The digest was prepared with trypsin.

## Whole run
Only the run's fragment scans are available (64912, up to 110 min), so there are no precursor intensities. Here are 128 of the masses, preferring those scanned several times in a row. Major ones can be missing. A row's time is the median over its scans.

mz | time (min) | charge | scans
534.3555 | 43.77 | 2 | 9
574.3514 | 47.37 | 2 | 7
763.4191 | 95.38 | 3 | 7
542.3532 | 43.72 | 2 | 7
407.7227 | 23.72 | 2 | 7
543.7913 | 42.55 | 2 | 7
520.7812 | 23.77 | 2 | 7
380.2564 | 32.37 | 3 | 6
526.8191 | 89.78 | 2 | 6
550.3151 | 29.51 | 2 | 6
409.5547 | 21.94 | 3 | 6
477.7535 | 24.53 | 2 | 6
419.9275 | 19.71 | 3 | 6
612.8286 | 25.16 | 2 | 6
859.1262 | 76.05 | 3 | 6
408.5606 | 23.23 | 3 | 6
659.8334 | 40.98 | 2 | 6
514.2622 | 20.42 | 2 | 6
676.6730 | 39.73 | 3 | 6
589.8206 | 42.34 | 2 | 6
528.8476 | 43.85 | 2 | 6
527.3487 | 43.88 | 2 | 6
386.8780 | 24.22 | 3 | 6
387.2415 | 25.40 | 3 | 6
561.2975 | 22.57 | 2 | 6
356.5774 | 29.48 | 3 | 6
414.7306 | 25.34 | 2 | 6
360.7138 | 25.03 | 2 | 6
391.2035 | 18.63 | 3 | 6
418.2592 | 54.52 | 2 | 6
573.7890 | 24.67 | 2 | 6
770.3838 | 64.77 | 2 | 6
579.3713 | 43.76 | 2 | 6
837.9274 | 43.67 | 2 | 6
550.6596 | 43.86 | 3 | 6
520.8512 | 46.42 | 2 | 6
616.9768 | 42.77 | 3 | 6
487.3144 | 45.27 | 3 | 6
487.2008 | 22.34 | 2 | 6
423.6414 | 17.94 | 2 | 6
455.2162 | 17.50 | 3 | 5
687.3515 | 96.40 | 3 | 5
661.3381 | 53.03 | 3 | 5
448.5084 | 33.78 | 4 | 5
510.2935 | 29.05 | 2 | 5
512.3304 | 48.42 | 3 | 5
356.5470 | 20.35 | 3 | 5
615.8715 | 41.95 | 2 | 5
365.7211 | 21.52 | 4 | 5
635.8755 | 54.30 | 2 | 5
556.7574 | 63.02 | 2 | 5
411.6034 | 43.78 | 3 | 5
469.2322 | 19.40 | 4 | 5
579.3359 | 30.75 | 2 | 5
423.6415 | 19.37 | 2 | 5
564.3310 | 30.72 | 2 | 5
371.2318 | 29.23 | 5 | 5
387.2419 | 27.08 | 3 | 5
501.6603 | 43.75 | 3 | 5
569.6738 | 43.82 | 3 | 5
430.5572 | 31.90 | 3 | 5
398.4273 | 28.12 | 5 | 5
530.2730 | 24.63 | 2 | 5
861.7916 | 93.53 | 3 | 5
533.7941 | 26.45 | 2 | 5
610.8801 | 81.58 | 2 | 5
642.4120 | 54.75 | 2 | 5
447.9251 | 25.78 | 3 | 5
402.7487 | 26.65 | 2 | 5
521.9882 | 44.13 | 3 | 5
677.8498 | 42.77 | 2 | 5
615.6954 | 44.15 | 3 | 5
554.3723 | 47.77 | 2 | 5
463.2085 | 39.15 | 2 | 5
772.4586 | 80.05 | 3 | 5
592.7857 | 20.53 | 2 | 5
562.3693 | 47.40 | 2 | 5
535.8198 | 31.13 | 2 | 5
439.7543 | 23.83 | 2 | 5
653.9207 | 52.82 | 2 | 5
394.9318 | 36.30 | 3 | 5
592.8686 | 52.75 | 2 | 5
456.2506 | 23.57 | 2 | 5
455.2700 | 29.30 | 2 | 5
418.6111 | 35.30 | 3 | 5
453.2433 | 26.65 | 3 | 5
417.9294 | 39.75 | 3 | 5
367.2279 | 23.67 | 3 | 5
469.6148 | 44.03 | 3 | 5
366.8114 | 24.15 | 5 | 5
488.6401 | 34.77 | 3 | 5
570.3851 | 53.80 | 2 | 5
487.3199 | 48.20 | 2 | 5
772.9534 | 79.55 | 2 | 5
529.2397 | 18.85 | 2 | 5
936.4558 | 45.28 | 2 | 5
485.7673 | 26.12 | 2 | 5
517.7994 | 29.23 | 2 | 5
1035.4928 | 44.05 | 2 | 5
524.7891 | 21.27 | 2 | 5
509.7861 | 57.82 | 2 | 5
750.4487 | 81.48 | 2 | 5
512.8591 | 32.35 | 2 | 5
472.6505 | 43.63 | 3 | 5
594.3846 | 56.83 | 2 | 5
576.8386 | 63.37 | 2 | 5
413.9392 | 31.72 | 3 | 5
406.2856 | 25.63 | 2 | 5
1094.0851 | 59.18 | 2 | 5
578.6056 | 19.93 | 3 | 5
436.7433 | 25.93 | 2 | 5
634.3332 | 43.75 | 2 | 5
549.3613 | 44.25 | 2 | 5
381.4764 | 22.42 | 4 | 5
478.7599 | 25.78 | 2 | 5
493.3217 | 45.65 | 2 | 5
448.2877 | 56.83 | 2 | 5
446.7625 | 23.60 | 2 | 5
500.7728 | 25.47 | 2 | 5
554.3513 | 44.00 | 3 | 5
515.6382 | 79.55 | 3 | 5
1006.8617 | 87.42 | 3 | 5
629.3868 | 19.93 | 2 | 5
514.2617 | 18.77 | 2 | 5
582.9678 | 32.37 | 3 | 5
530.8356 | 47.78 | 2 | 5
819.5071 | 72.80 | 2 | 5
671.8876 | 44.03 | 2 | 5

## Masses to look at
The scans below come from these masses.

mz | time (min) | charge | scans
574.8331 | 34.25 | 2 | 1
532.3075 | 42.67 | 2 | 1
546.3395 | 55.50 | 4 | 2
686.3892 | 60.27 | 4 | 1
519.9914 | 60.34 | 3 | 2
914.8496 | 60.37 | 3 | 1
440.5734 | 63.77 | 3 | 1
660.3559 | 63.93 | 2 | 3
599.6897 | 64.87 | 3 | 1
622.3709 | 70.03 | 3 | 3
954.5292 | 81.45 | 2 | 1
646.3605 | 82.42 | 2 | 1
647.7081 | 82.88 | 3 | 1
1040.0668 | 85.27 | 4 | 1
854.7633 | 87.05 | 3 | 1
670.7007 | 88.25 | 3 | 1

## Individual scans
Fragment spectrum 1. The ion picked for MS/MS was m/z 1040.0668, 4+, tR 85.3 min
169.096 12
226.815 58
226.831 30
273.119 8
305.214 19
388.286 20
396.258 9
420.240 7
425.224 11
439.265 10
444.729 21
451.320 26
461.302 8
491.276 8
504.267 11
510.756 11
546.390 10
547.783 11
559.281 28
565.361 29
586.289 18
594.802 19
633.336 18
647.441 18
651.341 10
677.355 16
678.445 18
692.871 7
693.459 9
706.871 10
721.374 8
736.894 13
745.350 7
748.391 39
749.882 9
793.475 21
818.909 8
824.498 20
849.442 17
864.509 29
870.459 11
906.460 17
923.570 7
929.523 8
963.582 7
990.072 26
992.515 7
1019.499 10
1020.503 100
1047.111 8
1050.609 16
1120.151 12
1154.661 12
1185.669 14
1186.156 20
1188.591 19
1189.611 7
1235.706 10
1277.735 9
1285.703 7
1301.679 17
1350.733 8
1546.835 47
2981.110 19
Best hit: [TMTpro]-DAWATGNPALRGSSVMFLK[TMTpro]PGDQVSVADLNK[TMTpro] 99%
Ion assignments: internal-PA (169.10), internal-TGN (273.12), whole tag (305.21), b1 (420.24), y1 (451.32), b2 (491.28), internal-LK[TMTpro] (546.39), y2 (565.36), b3 (677.36), y3 (678.45), internal-FLK[TMTpro] (693.46), b4 (748.39), y4 (793.48), internal-MFLK[TMTpro] (824.50), b5 (849.44), y5 (864.51), b6 (906.46), y6 (963.58), y13^2 (990.07), a7 (992.52), b7 (1020.50), y7 (1050.61), y15^2 (1120.15), y16^2 (1185.67), b9 (1188.59), y9 (1277.74), b10 (1301.68), y20^2 (1350.73), y12 (1546.84)

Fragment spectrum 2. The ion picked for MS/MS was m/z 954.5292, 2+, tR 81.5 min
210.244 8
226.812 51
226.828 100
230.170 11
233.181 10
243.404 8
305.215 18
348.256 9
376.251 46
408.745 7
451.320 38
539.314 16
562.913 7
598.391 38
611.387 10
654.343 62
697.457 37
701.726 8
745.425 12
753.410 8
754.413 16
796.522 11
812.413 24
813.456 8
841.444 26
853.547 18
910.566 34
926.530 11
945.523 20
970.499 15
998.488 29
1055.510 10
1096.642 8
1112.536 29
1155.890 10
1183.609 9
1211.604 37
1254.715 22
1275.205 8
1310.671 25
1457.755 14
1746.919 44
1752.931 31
Best hit: [TMTpro]-AYDTGWGGVVFK[TMTpro] 99%
Ion assignments: whole tag (305.22), a1 (348.26), b1 (376.25), y1 (451.32), b2 (539.31), y2 (598.39), b3 (654.34), y3 (697.46), y4 (796.52), b5 (812.41), y5 (853.55), y6 (910.57), precursor-H2O^2 (945.52), a6 (970.50), b6 (998.49), b7 (1055.51), y7 (1096.64), b8 (1112.54), a9 (1183.61), b9 (1211.60), y9 (1254.72), b10 (1310.67)

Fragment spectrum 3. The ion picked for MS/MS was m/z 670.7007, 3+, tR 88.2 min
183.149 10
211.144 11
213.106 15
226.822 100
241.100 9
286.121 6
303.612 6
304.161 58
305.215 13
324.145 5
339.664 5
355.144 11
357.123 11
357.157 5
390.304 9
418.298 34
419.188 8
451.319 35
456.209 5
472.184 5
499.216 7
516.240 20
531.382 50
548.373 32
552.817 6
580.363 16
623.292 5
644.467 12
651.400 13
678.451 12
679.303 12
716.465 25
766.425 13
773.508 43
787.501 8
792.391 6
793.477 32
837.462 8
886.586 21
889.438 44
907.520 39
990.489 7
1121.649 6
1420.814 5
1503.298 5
Best hit: [TMTpro]-ILFDNLTPLYPN[Deamidated]ER 99%
Ion assignments: internal-PL-CO (183.15), internal-PL (211.14), y2 (304.16), whole tag (305.22), a1 (390.30), b1 (418.30), y3 (419.19), y4-NH3 (499.22), y4 (516.24), b2 (531.38), b3 (678.45), y5 (679.30), y6 (792.39), b4 (793.48), y7 (889.44), b5 (907.52), y8 (990.49), b7 (1121.65)

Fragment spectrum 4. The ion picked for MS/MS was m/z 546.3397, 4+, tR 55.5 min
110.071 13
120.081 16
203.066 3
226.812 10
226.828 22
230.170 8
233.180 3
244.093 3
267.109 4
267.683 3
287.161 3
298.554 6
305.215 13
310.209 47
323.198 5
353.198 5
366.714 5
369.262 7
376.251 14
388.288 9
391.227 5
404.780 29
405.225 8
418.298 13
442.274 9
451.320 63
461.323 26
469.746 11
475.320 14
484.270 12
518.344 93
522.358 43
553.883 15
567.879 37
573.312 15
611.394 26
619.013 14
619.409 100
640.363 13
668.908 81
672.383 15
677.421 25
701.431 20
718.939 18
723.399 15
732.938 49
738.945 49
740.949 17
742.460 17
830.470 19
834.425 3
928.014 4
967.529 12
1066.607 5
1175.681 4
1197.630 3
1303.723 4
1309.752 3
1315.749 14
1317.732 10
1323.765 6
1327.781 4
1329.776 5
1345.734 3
Best hit: [TMTpro]-K[TMTpro]AINVSDQVPAK[TMTpro] 99%
Ion assignments: internal-SD (203.07), internal-DQ (244.09), whole tag (305.22), y3^2 (310.21), b1^2 (369.26), b2^2 (404.78), y1 (451.32), b3^2 (461.32), b4^2 (518.34), y2 (522.36), b5^2 (567.88), b6^2 (611.39), y3 (619.41), b7^2 (668.91), b8^2 (732.94)
Probable second peptide in the scan: [TMTpro]-HMVHELVSNLR/3 at m/z 546.97, with b2 (573.31), b3 (672.38), y6 (701.43), y7 (830.47), y8 (967.53), y9 (1066.61)

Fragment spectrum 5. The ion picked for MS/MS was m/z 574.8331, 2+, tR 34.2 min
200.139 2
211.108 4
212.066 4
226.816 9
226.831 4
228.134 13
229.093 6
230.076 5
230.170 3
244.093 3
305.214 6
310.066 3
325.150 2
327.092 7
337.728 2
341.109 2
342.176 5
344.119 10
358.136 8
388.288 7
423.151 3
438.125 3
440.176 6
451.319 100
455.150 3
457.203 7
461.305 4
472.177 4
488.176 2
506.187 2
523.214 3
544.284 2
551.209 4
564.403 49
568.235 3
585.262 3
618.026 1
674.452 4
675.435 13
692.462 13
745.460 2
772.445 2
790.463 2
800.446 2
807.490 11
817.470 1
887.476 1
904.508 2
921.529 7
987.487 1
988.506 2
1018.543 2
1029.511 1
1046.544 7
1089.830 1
Best hit: INNDQIK[TMTpro] 99%
Ion assignments: a2 (200.14), b2-NH3 (211.11), b2 (228.13), internal-NN (229.09), internal-ND (230.08), internal-DQ (244.09), whole tag (305.21), b3-NH3 (325.15), b3 (342.18), internal-NND (344.12), internal-NDQ (358.14), b4-NH3 (440.18), y1 (451.32), b4 (457.20), internal-NNDQ (472.18), y2 (564.40), b5-NH3 (568.24), b5 (585.26), y3-H2O (674.45), y3-NH3 (675.44), y3 (692.46), y4-NH3 (790.46), y4 (807.49), y5-NH3 (904.51), y5 (921.53), y6-NH3 (1018.54)

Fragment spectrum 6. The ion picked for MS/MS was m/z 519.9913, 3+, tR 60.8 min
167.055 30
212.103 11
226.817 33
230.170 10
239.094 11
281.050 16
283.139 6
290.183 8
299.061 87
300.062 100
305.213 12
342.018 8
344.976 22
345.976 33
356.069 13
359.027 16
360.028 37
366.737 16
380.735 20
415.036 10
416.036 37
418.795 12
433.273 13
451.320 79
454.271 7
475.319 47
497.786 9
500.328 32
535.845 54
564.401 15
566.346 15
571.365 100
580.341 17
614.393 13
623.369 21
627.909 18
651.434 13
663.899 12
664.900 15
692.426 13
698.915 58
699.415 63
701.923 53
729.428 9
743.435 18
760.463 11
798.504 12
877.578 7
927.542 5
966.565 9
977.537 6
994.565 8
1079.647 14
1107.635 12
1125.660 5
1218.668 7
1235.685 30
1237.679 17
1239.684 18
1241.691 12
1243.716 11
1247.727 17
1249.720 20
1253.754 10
Best hit: [TMTpro]-RAVEFSLK[TMTpro] 99%
Ion assignments: whole tag (305.21), b4^2 (380.74), y1 (451.32), b5^2 (454.27), b6^2 (497.79), y2 (564.40), b3-NH3 (614.39), y3 (651.43), b4-NH3 (743.44), b4 (760.46), y4 (798.50), y5 (927.54), a6 (966.57), b6-NH3 (977.54), b6 (994.57), y7-H2O (1079.65), b7 (1107.64)

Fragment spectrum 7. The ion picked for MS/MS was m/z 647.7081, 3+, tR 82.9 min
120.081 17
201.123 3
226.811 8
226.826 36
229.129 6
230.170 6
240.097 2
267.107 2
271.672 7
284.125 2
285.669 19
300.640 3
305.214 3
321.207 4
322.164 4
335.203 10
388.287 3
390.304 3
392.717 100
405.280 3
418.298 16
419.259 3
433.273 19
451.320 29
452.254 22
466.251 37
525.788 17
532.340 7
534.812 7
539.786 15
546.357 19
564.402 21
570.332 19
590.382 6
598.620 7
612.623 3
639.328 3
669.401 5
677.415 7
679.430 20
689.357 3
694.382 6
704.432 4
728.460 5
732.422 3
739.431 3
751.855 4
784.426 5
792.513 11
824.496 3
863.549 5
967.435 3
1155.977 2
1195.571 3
Best hit: [TMTpro]-QHVDFFALDLK[TMTpro] 99%
Ion assignments: imm(F) (120.08), b2^2 (285.67), whole tag (305.21), b3^2 (335.20), b4^2 (392.72), a1 (405.28), b1 (433.27), y1 (451.32), b5^2 (466.25), b6^2 (539.79), y2 (564.40), b2 (570.33), b3 (669.40), y3 (679.43), b9^2 (689.36), b4 (784.43), y4 (792.51), y5 (863.55)

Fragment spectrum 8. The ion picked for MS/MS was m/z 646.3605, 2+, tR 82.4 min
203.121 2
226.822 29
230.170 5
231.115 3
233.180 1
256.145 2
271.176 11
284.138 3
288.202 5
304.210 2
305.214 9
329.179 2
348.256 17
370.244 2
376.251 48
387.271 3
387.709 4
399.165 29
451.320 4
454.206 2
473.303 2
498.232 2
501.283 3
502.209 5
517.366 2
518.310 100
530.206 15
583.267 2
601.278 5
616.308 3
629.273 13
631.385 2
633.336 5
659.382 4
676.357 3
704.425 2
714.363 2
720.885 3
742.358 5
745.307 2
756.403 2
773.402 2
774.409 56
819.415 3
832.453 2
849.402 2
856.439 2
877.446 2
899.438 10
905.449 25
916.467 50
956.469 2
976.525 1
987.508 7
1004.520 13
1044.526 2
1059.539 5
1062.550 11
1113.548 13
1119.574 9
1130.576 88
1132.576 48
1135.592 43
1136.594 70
Best hit: [TMTpro]-APWDMVLR 99%
Ion assignments: internal-MV-CO (203.12), internal-MV (231.12), internal-PW-CO (256.15), y2-NH3 (271.18), internal-PW (284.14), y2 (288.20), whole tag (305.21), a1 (348.26), y3-NH3 (370.24), b1 (376.25), y3 (387.27), internal-PWD (399.17), b2 (473.30), y4-NH3 (501.28), y4 (518.31), internal-PWDM (530.21), y5-NH3 (616.31), internal-PWDMV (629.27), a3 (631.39), y5 (633.34), b3 (659.38), internal-PWDMVL (742.36), b4-H2O (756.40), b4 (774.41), y6 (819.42), y7-NH3 (899.44), b5 (905.45), y7 (916.47), a6 (976.53), b6 (1004.52)

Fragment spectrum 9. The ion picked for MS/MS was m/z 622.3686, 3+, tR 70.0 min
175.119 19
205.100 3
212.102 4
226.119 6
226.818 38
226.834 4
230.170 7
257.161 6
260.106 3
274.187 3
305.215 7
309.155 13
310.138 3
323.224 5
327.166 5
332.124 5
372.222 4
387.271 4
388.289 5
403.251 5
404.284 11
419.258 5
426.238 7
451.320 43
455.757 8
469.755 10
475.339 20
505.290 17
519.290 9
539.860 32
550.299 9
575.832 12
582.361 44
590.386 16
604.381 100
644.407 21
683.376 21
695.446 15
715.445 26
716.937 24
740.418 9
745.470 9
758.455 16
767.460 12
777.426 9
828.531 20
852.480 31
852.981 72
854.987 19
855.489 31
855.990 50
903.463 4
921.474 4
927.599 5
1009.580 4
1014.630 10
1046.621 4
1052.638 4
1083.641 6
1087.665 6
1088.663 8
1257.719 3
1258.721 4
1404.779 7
Best hit: [TMTpro]-RFGGESVLAGSIIVR 99%
Ion assignments: y1 (175.12), y2-NH3 (257.16), y2 (274.19), whole tag (305.22), y3 (387.27), b5^2 (426.24), b6^2 (469.76), b7^2 (519.29), b8^2 (575.83), y6 (644.41), b11^2 (683.38), y7 (715.45), y8 (828.53), b6-NH3 (921.47), y9 (927.60), y10 (1014.63), y13 (1257.72), y13 M+1 (1258.72), y14 (1404.78)

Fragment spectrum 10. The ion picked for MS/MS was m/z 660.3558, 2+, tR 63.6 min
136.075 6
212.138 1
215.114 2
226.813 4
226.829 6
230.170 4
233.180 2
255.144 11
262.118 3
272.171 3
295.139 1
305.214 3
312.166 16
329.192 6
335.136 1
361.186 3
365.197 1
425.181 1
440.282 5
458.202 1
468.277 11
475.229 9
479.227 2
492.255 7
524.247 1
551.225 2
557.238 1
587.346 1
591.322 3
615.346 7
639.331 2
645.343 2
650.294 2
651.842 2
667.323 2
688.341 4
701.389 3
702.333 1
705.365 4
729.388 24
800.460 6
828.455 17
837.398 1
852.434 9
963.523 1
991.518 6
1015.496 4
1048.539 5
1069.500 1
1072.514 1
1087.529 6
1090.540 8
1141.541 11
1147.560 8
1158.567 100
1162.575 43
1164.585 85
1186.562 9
Best hit: [TMTpro]-YFNVYGPR 99%
Ion assignments: imm(Y) (136.08), y2-NH3 (255.14), y2 (272.17), whole tag (305.21), y3-NH3 (312.17), y3 (329.19), internal-FNV (361.19), a1 (440.28), b1 (468.28), y4-NH3 (475.23), y4 (492.26), internal-FNVY (524.25), a2 (587.35), y5 (591.32), b2 (615.35), precursor-NH3^2 (651.84), y6-NH3 (688.34), a3 (701.39), y6 (705.37), b3 (729.39), a4 (800.46), b4 (828.46), y7 (852.43), a5 (963.52), b5 (991.52), b6 (1048.54)

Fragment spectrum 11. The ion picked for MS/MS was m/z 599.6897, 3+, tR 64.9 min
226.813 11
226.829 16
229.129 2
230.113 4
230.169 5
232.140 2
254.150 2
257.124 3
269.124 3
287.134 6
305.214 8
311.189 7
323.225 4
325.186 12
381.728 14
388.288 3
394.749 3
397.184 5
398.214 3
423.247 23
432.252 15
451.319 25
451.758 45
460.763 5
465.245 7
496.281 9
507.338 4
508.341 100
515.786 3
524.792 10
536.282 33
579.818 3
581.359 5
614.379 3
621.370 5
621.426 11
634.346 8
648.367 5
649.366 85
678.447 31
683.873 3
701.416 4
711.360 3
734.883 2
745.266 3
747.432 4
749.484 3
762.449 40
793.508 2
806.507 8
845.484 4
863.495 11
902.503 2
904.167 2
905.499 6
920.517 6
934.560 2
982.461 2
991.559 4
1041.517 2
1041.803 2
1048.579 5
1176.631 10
Best hit: [TMTpro]-C[Carbamidomethyl]AIITGAGAGIGK[TMTpro] 99%
Ion assignments: internal-TGA (230.11), internal-GAGA (257.12), internal-TGAG (287.13), whole tag (305.21), y1 (451.32), b1 (465.25), y2 (508.34), b2 (536.28), a3 (621.37), y3 (621.43), b3 (649.37), y4 (678.45), y5 (749.48), b4 (762.45), y6 (806.51), b5-H2O (845.48), b5 (863.50), b6-H2O (902.50), b6 (920.52), y8 (934.56), b7 (991.56), b8 (1048.58), b10 (1176.63)

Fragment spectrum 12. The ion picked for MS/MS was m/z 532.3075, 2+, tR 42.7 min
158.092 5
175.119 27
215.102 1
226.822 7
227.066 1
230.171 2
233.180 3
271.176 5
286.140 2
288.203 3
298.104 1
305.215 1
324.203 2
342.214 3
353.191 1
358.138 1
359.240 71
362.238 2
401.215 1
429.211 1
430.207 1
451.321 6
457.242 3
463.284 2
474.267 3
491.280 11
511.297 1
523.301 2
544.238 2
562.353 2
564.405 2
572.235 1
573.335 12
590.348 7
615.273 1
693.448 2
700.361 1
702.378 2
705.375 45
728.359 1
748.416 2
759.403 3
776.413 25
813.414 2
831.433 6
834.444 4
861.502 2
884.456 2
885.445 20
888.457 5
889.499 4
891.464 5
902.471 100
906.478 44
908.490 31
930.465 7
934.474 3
Best hit: [TMTpro]-GEVDALR 99%
Ion assignments: y1-NH3 (158.09), y1 (175.12), internal-VD (215.10), y2-NH3 (271.18), internal-VDA (286.14), y2 (288.20), whole tag (305.22), y3-NH3 (342.21), y3 (359.24), b1 (362.24), y4-NH3 (457.24), a2 (463.28), y4 (474.27), b2 (491.28), precursor-H2O^2 (523.30), a3 (562.35), y5 (573.34), b3 (590.35), y6 (702.38), b4 (705.38), a5 (748.42), b5 (776.41), a6 (861.50), b6 (889.50)

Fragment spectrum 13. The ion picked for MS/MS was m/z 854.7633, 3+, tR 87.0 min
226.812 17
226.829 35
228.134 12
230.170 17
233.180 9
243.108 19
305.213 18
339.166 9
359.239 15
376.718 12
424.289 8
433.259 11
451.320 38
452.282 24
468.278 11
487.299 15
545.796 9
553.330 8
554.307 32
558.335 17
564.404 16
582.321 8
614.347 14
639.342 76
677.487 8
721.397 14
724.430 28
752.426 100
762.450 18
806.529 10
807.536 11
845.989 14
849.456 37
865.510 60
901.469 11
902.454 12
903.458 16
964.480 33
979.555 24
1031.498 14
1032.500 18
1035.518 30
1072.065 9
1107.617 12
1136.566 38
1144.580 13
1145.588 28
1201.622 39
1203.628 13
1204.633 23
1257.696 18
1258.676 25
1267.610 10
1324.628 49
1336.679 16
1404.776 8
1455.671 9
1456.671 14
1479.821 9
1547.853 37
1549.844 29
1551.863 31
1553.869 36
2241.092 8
Best hit: [TMTpro]-YNGILNQMGMTADQYAQALR 99%
Ion assignments: internal-LN (228.13), internal-NQ (243.11), whole tag (305.21), y3 (359.24), b1 (468.28), y4 (487.30), y5 (558.34), b2 (582.32), b3 (639.34), y6 (721.40), a4 (724.43), b4 (752.43), y7 (849.46), b5 (865.51), y8 (964.48), b6 (979.56), y9 (1035.52), b7 (1107.62), y10 (1136.57), y11 (1267.61), y12 (1324.63), y13 (1455.67), y13 M+1 (1456.67)

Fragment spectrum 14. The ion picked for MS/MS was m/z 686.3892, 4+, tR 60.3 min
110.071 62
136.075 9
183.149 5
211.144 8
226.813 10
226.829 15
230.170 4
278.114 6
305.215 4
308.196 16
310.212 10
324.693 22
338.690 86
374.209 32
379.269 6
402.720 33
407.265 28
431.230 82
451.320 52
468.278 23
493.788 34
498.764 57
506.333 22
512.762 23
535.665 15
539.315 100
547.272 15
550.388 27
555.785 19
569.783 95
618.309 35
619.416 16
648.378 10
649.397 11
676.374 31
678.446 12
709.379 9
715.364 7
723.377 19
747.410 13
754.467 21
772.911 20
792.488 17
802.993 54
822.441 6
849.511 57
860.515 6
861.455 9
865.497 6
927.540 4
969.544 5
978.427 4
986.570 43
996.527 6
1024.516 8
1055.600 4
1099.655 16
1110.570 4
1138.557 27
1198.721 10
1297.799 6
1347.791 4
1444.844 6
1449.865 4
Best hit: [TMTpro]-YAHAGGYNPPIVVIHGNQVK[TMTpro] 99%
Ion assignments: imm(H) (110.07), imm(Y) (136.08), internal-PI-CO (183.15), internal-PI (211.14), internal-YN (278.11), whole tag (305.22), internal-PPI (308.20), internal-PIV (310.21), b3^2 (338.69), b4^2 (374.21), b5^2 (402.72), internal-PPIV (407.27), b6^2 (431.23), y1 (451.32), b1 (468.28), y6^2 (493.79), internal-PPIVV (506.33), b7^2 (512.76), y12^3 (535.67), b2 (539.32), y2 (550.39), b8^2 (569.78), b9^2 (618.31), internal-PPIVVI (619.42), a3 (648.38), y9^2 (649.40), b3 (676.37), y3 (678.45), b11^2 (723.38), b4 (747.41), y11^2 (754.47), b12^2 (772.91), y4 (792.49), y12^2 (802.99), b13^2 (822.44), y5 (849.51), b6 (861.46), y6-NH3 (969.54), y6 (986.57), a7 (996.53), b7 (1024.52), y7 (1099.66), a8 (1110.57), b8 (1138.56), y8 (1198.72), y9 (1297.80)

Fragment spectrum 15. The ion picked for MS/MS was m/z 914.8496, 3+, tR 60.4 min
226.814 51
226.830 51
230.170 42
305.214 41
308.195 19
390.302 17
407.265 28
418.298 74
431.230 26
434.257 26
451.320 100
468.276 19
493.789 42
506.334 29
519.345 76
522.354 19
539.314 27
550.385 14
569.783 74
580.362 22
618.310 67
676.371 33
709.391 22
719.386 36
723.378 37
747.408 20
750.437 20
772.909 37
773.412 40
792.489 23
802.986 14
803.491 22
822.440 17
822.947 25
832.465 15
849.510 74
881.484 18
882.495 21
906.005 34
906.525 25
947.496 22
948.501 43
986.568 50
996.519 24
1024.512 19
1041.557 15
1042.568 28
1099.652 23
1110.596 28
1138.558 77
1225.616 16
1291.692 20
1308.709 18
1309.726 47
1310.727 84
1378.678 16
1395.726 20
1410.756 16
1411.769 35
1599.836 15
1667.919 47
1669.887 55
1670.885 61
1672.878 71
The same neutral mass as scan 14, at another charge and at about the same time. Recurring here: scan 14's y1, y2, y4, y5, y6, y6^2, y7 and y12^2.
Best hit: [TMTpro]-YAHAGGYNPPIVVIHGNQVK[TMTpro] 99%
Ion assignments: whole tag (305.21), internal-PPI (308.20), internal-PPIV (407.27), b6^2 (431.23), y1 (451.32), b1 (468.28), y6^2 (493.79), internal-PPIVV (506.33), b2 (539.31), y2 (550.39), b8^2 (569.78), b9^2 (618.31), b3 (676.37), b11^2 (723.38), b4 (747.41), b12^2 (772.91), b12^2 M+1 (773.41), y4 (792.49), y12^2 (802.99), y12^2 M+1 (803.49), b13^2 (822.44), b13^2 M+1 (822.95), y5 (849.51), y6 (986.57), b7 (1024.51), y7 (1099.65), b8 (1138.56)
Probable second peptide in the scan: [TMTpro]-EGLDLDTAEEK[TMTpro]/2 at m/z 914.49, with y2 (580.36), b4 (719.39), y5 (881.48), b6 (947.50), y6 (996.52)

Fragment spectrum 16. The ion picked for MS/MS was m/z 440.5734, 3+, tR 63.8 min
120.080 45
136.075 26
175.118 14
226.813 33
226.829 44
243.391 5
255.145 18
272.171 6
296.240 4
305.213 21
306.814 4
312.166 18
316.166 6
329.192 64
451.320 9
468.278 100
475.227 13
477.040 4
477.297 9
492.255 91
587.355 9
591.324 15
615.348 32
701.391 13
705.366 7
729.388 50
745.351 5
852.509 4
Same neutral mass as scan 10, in a different charge state and at about the same time. Shared peaks include that scan's b1, b2, b3, y2, y3, y4, y5 and y6.
Best hit: [TMTpro]-YFNVYGPR 99%
Ion assignments: imm(F) (120.08), imm(Y) (136.08), y1 (175.12), y2-NH3 (255.15), y2 (272.17), whole tag (305.21), y3-NH3 (312.17), y3 (329.19), b1 (468.28), y4-NH3 (475.23), y4 (492.26), a2 (587.36), y5 (591.32), b2 (615.35), a3 (701.39), y6 (705.37), b3 (729.39)

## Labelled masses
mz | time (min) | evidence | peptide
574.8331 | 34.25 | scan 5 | INNDQIK[TMTpro]
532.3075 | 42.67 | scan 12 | [TMTpro]-GEVDALR
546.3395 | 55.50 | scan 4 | [TMTpro]-K[TMTpro]AINVSDQVPAK[TMTpro]
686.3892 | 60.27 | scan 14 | [TMTpro]-YAHAGGYNPPIVVIHGNQVK[TMTpro]
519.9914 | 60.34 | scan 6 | [TMTpro]-RAVEFSLK[TMTpro]
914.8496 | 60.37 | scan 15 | [TMTpro]-YAHAGGYNPPIVVIHGNQVK[TMTpro]
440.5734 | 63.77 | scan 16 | [TMTpro]-YFNVYGPR
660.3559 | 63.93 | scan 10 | [TMTpro]-YFNVYGPR
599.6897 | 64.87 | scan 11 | [TMTpro]-C[Carbamidomethyl]AIITGAGAGIGK[TMTpro]
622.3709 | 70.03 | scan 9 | [TMTpro]-RFGGESVLAGSIIVR
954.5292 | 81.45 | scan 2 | [TMTpro]-AYDTGWGGVVFK[TMTpro]
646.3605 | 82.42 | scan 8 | [TMTpro]-APWDMVLR
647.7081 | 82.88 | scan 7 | [TMTpro]-QHVDFFALDLK[TMTpro]
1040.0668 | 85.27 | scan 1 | [TMTpro]-DAWATGNPALRGSSVMFLK[TMTpro]PGDQVSVADLNK[TMTpro]
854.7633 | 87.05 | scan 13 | [TMTpro]-YNGILNQMGMTADQYAQALR
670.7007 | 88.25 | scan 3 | [TMTpro]-ILFDNLTPLYPN[Deamidated]ER